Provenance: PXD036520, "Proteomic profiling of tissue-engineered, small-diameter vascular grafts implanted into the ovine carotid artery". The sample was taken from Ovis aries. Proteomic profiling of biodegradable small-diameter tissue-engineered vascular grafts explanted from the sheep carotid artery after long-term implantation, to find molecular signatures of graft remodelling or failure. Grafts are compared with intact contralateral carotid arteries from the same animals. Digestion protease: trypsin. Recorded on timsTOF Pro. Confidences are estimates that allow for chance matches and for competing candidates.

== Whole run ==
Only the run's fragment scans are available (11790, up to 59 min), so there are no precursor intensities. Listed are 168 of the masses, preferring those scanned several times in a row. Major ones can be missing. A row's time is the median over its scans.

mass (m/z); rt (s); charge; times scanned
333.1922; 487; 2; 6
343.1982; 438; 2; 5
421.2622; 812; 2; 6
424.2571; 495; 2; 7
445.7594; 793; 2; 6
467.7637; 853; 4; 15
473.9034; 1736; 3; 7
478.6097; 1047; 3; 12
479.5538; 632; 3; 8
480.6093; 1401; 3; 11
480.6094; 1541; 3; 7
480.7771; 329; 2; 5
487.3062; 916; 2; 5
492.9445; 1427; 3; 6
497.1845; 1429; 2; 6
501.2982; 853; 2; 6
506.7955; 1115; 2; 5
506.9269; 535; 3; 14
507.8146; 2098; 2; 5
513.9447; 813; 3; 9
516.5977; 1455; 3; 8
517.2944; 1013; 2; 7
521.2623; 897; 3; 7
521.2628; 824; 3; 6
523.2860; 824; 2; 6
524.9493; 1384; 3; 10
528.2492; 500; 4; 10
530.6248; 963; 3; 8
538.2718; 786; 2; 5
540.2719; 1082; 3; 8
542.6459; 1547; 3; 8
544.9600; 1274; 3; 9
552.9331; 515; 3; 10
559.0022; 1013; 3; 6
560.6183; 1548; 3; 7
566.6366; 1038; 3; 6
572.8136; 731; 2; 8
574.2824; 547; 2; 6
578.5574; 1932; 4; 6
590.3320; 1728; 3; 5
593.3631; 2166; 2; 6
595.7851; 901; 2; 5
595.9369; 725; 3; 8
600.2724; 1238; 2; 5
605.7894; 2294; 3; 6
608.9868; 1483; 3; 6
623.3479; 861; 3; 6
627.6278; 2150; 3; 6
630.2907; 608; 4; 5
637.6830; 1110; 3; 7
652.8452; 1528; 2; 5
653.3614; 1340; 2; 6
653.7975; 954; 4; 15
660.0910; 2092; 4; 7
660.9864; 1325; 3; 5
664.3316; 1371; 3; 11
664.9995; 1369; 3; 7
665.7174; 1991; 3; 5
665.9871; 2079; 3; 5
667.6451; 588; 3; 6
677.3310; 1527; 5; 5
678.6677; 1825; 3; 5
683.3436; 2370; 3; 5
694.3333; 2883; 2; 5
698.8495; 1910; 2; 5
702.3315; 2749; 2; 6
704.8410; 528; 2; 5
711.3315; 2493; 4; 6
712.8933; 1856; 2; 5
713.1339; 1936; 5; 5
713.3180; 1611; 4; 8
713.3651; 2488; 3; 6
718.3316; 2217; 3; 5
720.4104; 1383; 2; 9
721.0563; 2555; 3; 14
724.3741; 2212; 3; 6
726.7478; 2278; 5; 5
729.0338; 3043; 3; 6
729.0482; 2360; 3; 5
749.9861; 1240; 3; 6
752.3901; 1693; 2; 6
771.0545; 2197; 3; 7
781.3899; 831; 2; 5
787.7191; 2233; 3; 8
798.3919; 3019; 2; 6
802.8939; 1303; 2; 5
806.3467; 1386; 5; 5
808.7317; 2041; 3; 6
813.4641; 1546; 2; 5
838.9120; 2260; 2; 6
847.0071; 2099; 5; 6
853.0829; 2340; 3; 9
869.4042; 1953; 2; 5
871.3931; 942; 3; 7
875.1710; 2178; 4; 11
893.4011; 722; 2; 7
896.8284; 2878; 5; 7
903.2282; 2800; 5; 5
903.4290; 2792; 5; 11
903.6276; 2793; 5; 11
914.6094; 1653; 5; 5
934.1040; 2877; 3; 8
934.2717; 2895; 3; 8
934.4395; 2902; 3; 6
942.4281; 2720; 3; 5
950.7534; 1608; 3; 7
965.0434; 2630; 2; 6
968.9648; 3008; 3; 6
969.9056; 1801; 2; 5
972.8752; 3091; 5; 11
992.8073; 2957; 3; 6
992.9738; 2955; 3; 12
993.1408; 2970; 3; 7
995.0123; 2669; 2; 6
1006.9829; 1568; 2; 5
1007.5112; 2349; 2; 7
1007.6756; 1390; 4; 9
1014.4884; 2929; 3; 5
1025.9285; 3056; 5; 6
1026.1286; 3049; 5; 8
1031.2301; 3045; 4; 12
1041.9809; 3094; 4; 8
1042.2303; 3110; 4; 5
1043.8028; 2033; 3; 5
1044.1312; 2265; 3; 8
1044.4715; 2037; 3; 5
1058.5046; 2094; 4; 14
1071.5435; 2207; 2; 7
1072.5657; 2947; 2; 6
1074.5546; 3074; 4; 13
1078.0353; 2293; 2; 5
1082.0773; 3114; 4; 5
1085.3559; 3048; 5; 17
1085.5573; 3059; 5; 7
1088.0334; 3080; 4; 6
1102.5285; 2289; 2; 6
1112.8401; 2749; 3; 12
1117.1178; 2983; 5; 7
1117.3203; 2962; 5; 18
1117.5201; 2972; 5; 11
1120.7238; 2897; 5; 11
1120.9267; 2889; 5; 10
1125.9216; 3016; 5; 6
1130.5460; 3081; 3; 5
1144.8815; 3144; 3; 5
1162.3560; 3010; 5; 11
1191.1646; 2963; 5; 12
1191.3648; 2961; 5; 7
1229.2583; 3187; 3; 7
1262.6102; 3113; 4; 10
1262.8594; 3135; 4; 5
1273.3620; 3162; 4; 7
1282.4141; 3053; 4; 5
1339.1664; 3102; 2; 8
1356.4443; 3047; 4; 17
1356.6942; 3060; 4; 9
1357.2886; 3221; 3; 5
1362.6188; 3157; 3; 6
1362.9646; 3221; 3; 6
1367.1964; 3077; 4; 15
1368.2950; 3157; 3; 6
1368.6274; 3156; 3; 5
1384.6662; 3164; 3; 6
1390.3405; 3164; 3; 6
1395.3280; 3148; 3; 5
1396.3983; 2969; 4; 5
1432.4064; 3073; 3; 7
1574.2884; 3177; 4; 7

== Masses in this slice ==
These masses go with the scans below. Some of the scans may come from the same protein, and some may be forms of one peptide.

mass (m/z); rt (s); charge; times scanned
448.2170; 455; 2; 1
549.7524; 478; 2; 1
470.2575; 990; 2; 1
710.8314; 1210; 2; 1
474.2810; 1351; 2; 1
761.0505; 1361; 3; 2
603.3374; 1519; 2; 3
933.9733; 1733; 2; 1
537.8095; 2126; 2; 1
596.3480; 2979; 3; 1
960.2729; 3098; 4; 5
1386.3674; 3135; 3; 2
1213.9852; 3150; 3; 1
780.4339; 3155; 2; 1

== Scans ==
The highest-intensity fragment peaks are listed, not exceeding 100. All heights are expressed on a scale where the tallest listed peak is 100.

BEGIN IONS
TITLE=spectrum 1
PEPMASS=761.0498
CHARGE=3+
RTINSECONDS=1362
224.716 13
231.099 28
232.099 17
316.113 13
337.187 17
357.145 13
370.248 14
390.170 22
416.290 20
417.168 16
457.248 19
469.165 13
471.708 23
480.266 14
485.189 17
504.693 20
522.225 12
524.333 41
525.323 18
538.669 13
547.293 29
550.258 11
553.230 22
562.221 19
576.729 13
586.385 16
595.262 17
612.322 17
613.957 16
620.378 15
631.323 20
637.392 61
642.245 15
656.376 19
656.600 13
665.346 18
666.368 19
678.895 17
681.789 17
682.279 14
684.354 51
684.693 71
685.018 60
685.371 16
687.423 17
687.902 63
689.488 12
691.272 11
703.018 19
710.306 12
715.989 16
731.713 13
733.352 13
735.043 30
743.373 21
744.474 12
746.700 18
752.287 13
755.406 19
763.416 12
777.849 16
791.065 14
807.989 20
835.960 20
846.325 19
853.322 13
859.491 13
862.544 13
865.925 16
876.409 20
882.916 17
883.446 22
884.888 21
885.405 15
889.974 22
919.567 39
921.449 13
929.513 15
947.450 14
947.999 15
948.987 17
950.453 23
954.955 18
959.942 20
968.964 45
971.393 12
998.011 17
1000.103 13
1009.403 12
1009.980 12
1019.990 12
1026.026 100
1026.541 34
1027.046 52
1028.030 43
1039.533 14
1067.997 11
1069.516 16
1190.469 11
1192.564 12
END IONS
Annotated peaks: 231.099 = b2, 316.113 = int(EGE), 416.290 = y4, 417.168 = b4, 504.693 = b9^2, 524.333 = y10^2, 553.230 = b10^2, 586.385 = y6, 637.392 = y12^2, 665.346 = y18^3, 678.895 = y13-H2O^2, 681.789 = b12^2, 684.354 = y19^3, 684.693 = y19^3 13C, 687.902 = y13^2, 710.306 = b13^2, 862.544 = y8, 919.567 = y9, 959.942 = b18-H2O^2, 968.964 = b18^2, 1009.980 = b19-NH3^2, 1026.026 = y19^2
Possible sequences: {"TEGESC(+57.02)KN(+0.98)TPEKGYLAVAVVK": 0.95}

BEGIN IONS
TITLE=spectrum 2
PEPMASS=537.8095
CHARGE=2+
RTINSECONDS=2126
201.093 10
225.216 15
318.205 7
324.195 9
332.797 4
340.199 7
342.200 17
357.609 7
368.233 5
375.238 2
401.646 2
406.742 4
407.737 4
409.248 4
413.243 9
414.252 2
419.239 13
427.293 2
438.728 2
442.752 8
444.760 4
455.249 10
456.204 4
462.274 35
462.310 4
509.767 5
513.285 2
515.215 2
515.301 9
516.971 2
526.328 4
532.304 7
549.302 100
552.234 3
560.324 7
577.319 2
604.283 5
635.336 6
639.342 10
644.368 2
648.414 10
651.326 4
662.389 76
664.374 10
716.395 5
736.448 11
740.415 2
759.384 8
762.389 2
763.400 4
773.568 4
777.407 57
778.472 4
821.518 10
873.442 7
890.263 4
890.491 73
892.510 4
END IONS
Annotated peaks: 375.238 = y3, 413.243 = b4, 462.274 = y4, 526.328 = b5, 549.302 = y5, 662.389 = y6, 777.407 = y7, 890.491 = y8
Possible sequences: {"ALLDISSSLR": 0.99}

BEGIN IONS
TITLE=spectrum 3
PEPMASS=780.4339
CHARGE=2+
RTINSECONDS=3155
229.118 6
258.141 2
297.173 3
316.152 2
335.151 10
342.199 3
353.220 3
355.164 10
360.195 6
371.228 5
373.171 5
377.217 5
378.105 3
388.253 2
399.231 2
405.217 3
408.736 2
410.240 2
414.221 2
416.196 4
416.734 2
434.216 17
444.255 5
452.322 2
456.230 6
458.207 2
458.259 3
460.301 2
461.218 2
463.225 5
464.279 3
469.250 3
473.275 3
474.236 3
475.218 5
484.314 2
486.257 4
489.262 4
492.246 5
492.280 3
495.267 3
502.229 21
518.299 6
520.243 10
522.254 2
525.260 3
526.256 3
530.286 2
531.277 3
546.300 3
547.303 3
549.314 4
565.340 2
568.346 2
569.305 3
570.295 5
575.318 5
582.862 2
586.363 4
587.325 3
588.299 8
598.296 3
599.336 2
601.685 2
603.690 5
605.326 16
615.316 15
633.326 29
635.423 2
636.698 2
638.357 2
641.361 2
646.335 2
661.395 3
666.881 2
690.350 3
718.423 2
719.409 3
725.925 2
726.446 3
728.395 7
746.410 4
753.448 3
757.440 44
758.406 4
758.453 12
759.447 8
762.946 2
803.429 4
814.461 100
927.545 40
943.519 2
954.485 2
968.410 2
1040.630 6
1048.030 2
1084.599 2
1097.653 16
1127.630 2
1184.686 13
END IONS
Annotated peaks: 229.118 = b2, 335.151 = y2, 371.228 = int(SGLI), 405.217 = int(LFSG), 434.216 = y3, 463.225 = b4, 464.279 = y8^2, 492.246 = a5, 502.229 = b5-H2O, 520.243 = b5, 547.303 = y4, 615.316 = b6-H2O, 633.326 = b6, 728.395 = b7-H2O, 746.410 = b7, 757.440 = y6, 803.429 = b8, 814.461 = y7, 927.545 = y8, 1040.630 = y9, 1097.653 = y10, 1184.686 = y11
Possible sequences: {"DLFSGLIGPLIVC(+57.02)R": 0.99}

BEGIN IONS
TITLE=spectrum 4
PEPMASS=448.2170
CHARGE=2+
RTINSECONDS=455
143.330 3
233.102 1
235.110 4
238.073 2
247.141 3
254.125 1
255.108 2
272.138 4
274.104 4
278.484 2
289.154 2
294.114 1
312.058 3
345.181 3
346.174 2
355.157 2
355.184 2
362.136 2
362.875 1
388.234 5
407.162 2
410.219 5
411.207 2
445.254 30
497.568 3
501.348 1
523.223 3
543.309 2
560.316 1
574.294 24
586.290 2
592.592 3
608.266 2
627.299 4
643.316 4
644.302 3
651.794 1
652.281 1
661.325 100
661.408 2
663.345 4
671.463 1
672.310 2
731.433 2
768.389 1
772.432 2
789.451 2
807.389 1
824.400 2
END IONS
Annotated peaks: 235.110 = b2, 272.138 = y2-NH3, 274.104 = int(SEG), 388.234 = y3, 445.254 = y4, 574.294 = y5, 643.316 = y6-H2O, 644.302 = y6-NH3, 661.325 = y6, 824.400 = y7
Possible sequences: {"AYSEGVNR": 0.99}

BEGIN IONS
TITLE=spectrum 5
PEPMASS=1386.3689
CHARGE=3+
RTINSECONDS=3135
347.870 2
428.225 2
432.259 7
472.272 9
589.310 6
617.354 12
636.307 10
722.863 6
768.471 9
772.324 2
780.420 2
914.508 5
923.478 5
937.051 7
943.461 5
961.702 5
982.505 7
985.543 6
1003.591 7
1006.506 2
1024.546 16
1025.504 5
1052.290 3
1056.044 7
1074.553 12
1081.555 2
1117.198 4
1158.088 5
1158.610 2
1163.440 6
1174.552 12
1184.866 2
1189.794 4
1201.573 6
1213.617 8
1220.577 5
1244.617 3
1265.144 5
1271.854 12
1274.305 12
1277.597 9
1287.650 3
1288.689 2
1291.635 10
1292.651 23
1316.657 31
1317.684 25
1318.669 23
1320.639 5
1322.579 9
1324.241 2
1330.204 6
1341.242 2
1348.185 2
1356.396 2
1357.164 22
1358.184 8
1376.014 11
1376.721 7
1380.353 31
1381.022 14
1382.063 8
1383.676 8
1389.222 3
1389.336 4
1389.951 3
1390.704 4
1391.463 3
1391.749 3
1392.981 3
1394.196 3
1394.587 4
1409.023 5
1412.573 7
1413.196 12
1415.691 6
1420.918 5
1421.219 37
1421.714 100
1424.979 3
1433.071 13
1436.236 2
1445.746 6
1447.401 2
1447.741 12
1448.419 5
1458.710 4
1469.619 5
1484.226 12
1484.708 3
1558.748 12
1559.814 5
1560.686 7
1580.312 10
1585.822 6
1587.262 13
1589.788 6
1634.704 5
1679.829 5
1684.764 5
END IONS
Annotated peaks: no ion series assigned
Possible sequences: no confident match

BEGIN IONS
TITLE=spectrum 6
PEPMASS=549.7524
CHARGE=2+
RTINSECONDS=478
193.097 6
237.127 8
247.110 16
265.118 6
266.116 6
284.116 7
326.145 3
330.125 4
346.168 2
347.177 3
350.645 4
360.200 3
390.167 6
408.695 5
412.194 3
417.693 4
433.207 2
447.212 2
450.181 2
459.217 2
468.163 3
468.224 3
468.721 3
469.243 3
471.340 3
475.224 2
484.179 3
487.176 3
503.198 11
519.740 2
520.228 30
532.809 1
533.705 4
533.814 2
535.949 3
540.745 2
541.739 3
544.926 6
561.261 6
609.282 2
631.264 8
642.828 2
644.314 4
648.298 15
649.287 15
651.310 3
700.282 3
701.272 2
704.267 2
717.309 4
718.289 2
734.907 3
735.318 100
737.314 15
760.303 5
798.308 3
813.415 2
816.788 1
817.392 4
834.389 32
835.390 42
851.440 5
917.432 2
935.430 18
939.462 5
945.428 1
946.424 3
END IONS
Annotated peaks: 237.127 = a2, 247.110 = b2-H2O, 265.118 = b2, 360.200 = y3, 408.695 = y7-H2O^2, 417.693 = y7^2, 433.207 = b4-H2O, 459.217 = y8-H2O^2, 468.224 = y8^2, 468.721 = y8^2 13C, 503.198 = y4-NH3, 520.228 = y4, 540.745 = precursor-H2O^2, 561.261 = b5-H2O, 631.264 = y5-NH3, 648.298 = y5, 717.309 = y6-H2O, 718.289 = y6-NH3, 735.318 = y6, 834.389 = y7, 917.432 = y8-H2O, 935.430 = y8
Possible sequences: {"YTVSQC(+57.02)GQR": 0.99}

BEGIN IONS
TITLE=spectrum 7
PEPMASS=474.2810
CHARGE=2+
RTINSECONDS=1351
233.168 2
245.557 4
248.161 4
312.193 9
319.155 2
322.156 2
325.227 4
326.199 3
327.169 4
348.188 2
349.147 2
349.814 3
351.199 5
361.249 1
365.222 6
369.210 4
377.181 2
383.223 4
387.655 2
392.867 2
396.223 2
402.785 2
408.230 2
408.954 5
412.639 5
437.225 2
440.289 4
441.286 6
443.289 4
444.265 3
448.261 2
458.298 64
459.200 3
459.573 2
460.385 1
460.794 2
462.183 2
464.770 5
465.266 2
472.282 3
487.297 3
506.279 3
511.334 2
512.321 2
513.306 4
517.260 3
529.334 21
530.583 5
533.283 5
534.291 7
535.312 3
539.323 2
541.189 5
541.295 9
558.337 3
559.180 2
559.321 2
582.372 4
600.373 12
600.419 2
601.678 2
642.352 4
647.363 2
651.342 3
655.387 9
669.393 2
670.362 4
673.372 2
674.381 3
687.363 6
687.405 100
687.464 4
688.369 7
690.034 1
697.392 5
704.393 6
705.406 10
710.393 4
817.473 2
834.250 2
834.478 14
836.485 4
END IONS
Annotated peaks: 233.168 = a2, 248.161 = y2, 312.193 = int(PLT), 327.169 = int(SAAP), 348.188 = b3, 361.249 = y3, 377.181 = int(FSAA), 440.289 = y4-H2O, 458.298 = y4, 529.334 = y5, 600.373 = y6, 669.393 = y7-H2O, 687.405 = y7, 834.478 = y8
Possible sequences: {"IFSAAPLTK": 0.99}

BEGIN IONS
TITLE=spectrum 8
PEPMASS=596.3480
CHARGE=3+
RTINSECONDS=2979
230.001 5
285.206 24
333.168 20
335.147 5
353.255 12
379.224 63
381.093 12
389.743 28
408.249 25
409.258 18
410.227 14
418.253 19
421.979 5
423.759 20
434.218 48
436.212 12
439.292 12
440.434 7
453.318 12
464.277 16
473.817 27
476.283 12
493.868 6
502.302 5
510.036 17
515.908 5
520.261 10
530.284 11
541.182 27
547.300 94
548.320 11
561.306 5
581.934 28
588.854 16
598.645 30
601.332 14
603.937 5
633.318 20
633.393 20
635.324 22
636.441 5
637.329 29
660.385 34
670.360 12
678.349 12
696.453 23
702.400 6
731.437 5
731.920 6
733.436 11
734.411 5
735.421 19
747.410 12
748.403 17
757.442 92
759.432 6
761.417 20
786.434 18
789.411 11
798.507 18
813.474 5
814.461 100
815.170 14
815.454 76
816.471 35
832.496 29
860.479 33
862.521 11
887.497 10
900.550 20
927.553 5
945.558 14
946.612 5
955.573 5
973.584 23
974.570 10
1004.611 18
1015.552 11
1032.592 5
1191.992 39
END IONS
Compared with scan 3, this peptide measures about 227.17 Da heavier. Shared peaks include that scan's y2, y3, y4, y6, y7, y8 and y8^2. Moved by the same mass: that scan's b5 to 747.410 (b7 here), b6 to 860.479 (b8 here), b7 to 973.584 (b9 here).
Annotated peaks: 335.147 = y2, 379.224 = y6^2, 434.218 = y3, 464.277 = y8^2, 530.284 = y4-NH3, 547.300 = y4, 660.385 = y5, 747.410 = b7, 757.442 = y6, 814.461 = y7, 832.496 = a8, 860.479 = b8, 927.553 = y8, 955.573 = b9-H2O, 973.584 = b9
Possible sequences: {"VKDLFSGLIGPLIVC(+57.02)R": 0.99}

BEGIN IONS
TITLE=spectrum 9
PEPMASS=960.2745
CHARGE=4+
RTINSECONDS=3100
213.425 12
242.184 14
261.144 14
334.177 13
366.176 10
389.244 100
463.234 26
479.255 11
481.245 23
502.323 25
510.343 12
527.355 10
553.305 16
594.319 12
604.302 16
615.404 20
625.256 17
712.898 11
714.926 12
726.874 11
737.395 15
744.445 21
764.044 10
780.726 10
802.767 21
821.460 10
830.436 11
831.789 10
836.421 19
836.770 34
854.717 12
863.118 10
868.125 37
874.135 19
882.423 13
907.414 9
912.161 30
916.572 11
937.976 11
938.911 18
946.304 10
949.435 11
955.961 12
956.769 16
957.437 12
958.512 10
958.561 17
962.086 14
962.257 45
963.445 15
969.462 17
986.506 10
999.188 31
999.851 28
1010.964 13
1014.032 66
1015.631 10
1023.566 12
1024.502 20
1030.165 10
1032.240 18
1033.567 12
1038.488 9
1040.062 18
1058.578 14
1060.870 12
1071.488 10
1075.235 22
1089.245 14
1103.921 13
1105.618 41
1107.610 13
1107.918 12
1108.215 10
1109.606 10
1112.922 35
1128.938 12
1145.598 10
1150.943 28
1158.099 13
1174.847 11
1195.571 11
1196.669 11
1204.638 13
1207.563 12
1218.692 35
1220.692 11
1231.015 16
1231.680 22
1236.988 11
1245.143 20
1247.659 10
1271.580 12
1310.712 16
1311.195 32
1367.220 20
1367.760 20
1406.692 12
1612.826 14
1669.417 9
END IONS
Annotated peaks: 261.144 = y2, 389.244 = y3, 502.323 = y4, 527.355 = b5, 553.305 = y9^2, 615.404 = y5, 726.874 = b14^2, 744.445 = y6, 802.767 = b24^3, 836.421 = b25^3, 874.135 = b26^3, 958.561 = y8, 999.188 = b29^3, 1014.032 = b20^2, 1075.235 = b31^3, 1105.618 = y9, 1112.922 = b32^3, 1218.692 = y10, 1231.015 = b35^3, 1245.143 = b25-H2O^2, 1310.712 = b26^2, 1367.220 = b27^2, 1612.826 = y30^2
Possible sequences: {"AKLTISPDYAYGATGHPGIIPPNATLIFDVELLKLE": 0.90}

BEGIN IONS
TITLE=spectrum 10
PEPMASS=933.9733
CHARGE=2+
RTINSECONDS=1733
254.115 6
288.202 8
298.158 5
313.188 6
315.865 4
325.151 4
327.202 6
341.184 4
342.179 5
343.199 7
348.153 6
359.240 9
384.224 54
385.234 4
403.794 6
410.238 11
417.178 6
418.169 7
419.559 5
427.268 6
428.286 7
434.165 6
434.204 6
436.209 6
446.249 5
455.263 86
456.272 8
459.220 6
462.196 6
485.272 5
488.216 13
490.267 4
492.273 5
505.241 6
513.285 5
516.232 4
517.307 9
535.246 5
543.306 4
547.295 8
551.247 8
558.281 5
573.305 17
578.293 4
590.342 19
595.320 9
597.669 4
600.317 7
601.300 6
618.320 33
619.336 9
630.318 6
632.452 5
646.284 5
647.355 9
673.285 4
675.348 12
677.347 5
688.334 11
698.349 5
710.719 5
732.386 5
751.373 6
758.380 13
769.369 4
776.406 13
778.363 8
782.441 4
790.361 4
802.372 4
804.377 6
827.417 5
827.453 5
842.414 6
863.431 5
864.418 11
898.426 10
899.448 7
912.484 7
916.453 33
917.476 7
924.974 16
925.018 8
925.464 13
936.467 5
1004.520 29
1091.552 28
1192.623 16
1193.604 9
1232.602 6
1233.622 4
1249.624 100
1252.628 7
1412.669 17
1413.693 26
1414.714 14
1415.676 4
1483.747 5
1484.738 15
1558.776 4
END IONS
Annotated peaks: 288.202 = y2, 313.188 = b3, 343.199 = int(SAAL), 359.240 = y3, 384.224 = b4, 417.178 = int(PSMT), 427.268 = a5, 434.204 = int(QAAY), 455.263 = b5, 517.307 = y5, 600.317 = b6-H2O, 601.300 = b6-NH3, 618.320 = b6, 647.355 = a7, 675.348 = b7, 758.380 = b8-H2O, 769.369 = y16-NH3^2, 776.406 = b8, 863.431 = b9, 916.453 = b10-H2O, 924.974 = precursor-H2O^2, 925.464 = precursor-NH3^2, 1004.520 = y10, 1091.552 = y11, 1192.623 = y12, 1232.602 = y13-NH3, 1249.624 = y13, 1412.669 = y14, 1483.747 = y15
Possible sequences: {"ALQAAYGTSAPSMTSAALR": 0.99}

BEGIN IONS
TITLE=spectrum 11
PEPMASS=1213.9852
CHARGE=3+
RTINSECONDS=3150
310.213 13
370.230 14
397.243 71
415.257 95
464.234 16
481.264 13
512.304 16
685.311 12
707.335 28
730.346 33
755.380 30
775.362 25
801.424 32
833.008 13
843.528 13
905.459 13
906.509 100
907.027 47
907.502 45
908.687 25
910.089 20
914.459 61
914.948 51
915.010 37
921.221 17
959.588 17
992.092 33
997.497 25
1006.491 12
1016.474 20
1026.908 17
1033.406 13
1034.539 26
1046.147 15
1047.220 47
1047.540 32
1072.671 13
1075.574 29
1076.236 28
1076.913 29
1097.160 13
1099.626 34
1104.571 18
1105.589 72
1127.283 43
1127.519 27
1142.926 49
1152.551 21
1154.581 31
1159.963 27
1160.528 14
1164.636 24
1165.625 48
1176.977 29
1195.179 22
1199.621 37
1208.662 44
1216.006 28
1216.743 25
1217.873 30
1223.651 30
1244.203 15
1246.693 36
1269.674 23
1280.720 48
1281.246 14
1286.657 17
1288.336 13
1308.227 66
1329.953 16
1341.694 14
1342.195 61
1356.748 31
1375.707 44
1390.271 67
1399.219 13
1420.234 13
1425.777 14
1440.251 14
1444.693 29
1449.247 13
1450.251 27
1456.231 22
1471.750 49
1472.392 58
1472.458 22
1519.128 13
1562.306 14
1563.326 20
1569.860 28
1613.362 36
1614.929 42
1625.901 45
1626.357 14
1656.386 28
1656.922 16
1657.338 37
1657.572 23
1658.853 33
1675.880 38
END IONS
Annotated peaks: 310.213 = b3-H2O, 397.243 = b4-H2O, 415.257 = b4, 512.304 = b5, 843.528 = y7, 905.459 = b18-H2O^2, 906.509 = y16^2, 914.459 = b18^2, 1006.491 = b9-H2O, 1104.571 = y31^3, 1152.551 = b11, 1154.581 = b23^2, 1244.203 = y23^2, 1308.227 = y25^2, 1656.386 = y31^2
Possible sequences: {"LTISPDYAYGATGHPGIIPPNATLIFDVELLKLE selected as M+1": 0.40}

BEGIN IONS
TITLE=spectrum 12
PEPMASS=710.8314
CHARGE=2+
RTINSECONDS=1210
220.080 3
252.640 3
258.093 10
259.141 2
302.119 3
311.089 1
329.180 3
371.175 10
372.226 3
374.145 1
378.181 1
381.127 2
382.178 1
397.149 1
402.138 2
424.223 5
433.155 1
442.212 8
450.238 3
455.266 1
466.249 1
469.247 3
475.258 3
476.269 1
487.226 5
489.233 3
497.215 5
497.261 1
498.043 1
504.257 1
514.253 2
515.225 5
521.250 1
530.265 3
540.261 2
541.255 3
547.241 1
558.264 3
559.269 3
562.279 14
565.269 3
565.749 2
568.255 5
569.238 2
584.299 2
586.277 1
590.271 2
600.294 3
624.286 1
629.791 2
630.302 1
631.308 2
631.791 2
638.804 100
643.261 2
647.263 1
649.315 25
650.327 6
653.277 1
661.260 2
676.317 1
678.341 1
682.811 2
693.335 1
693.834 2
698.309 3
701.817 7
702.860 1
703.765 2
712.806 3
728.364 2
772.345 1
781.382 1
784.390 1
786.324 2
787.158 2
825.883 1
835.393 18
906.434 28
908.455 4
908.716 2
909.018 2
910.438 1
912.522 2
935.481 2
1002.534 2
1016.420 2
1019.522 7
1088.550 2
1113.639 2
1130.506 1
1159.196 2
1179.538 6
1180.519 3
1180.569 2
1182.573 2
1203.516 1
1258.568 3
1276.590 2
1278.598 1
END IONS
Annotated peaks: 258.093 = int(PC(+57.02)), 329.180 = y3-NH3, 371.175 = int(PC(+57.02)L), 402.138 = b4, 442.212 = int(PC(+57.02)LA), 475.258 = y4, 497.215 = b5-H2O, 515.225 = b5, 562.279 = y5, 568.255 = b6-H2O, 590.271 = y10^2, 629.791 = y11-H2O^2, 630.302 = y11-NH3^2, 631.308 = y6-H2O, 638.804 = y11^2, 649.315 = y6, 701.817 = precursor-H2O^2, 772.345 = b7, 835.393 = y7, 906.434 = y8, 1019.522 = y9, 1179.538 = y10, 1203.516 = b11, 1258.568 = y11-H2O, 1276.590 = y11
Possible sequences: {"GSPC(+57.02)LAWSSEQAK": 0.99}

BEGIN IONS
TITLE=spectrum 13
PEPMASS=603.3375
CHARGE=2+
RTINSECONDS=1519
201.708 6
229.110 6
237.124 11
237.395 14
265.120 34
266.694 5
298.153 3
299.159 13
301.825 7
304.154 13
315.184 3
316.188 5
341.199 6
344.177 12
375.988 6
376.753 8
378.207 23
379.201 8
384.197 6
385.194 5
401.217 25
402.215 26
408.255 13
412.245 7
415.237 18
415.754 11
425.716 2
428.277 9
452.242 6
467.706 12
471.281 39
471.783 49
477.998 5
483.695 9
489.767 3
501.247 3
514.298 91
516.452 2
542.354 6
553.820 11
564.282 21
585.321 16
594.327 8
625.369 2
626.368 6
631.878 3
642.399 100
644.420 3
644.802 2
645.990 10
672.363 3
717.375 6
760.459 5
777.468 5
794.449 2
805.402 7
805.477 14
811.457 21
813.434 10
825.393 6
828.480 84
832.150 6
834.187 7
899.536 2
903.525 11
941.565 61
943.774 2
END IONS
Annotated peaks: 237.124 = a2, 265.120 = b2, 315.184 = int(WK), 378.207 = b3, 384.197 = y3-NH3, 401.217 = y3, 471.281 = y7^2, 514.298 = y4, 564.282 = b4, 594.327 = precursor-H2O^2, 625.369 = y5-NH3, 642.399 = y5, 777.468 = a6, 805.477 = b6, 811.457 = y6-NH3, 828.480 = y6, 941.565 = y7
Possible sequences: {"TYIWKIPER": 0.99}

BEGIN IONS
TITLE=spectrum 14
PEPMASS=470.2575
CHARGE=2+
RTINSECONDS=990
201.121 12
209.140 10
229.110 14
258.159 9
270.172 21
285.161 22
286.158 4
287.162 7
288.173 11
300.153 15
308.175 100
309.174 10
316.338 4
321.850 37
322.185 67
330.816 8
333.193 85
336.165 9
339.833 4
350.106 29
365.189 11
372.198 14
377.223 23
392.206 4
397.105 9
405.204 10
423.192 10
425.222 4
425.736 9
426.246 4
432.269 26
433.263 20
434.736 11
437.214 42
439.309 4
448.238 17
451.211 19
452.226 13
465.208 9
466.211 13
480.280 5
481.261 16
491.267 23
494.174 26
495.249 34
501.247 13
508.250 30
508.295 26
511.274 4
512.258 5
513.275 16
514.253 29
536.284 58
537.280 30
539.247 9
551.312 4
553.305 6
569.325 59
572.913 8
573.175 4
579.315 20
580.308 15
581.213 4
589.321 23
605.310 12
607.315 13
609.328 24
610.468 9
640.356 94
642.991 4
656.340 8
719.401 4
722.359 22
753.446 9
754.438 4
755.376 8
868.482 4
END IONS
Annotated peaks: 285.161 = y4^2, 300.153 = b3, 322.185 = int(IAH), 333.193 = y2, 377.223 = y6^2, 425.736 = y7-H2O^2, 432.269 = y3, 434.736 = y7^2, 437.214 = int(DIAH), 508.250 = b5, 551.312 = y4-H2O, 569.325 = y4, 607.315 = b6, 640.356 = y5, 753.446 = y6, 868.482 = y7
Possible sequences: {"ADIAHVWK": 0.99}

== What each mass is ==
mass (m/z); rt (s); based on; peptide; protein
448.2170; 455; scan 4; AYSEGVNR; Citrate synthase (A0AC11AV61)
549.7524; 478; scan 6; YTVSQC(+57.02)GQR; CP
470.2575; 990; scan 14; ADIAHVWK; PCYOX1
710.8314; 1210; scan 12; GSPC(+57.02)LAWSSEQAK; Prothrombin (A0A835ZZW7)
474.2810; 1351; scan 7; IFSAAPLTK; PCYOX1
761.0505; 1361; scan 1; TEGESC(+57.02)KN(+0.98)TPEKGYLAVAVVK; TF of Bos taurus, a contaminant
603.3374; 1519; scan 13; TYIWKIPER; CP
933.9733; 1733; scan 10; ALQAAYGTSAPSMTSAALR; NADP-dependent oxidoreductase domain-containing protein (A0A836D9G0)
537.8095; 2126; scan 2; ALLDISSSLR; INDO
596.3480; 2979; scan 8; VKDLFSGLIGPLIVC(+57.02)R; CP
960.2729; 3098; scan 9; AKLTISPDYAYGATGHPGIIPPNATLIFDVELLKLE; peptidylprolyl isomerase (A0A835ZVY6)
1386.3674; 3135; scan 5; not assigned; -
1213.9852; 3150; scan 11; LTISPDYAYGATGHPGIIPPNATLIFDVELLKLE selected as M+1 (only a guess); peptidylprolyl isomerase (A0A835ZVY6), if the peptide is right
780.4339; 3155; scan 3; DLFSGLIGPLIVC(+57.02)R; CP

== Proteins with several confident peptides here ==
- Scans 3, 6, 8 and 13: 4 peptides of Ceruloplasmin (CP, Q9XT27). These scans cover residues 707-715, 850-858 and 880-895 of its 1048 residues.
- Scans 7 and 14: 2 peptides of Prenylcysteine oxidase 1 (PCYOX1, A0AC11B272). These scans cover residues 402-418 of its 508 residues.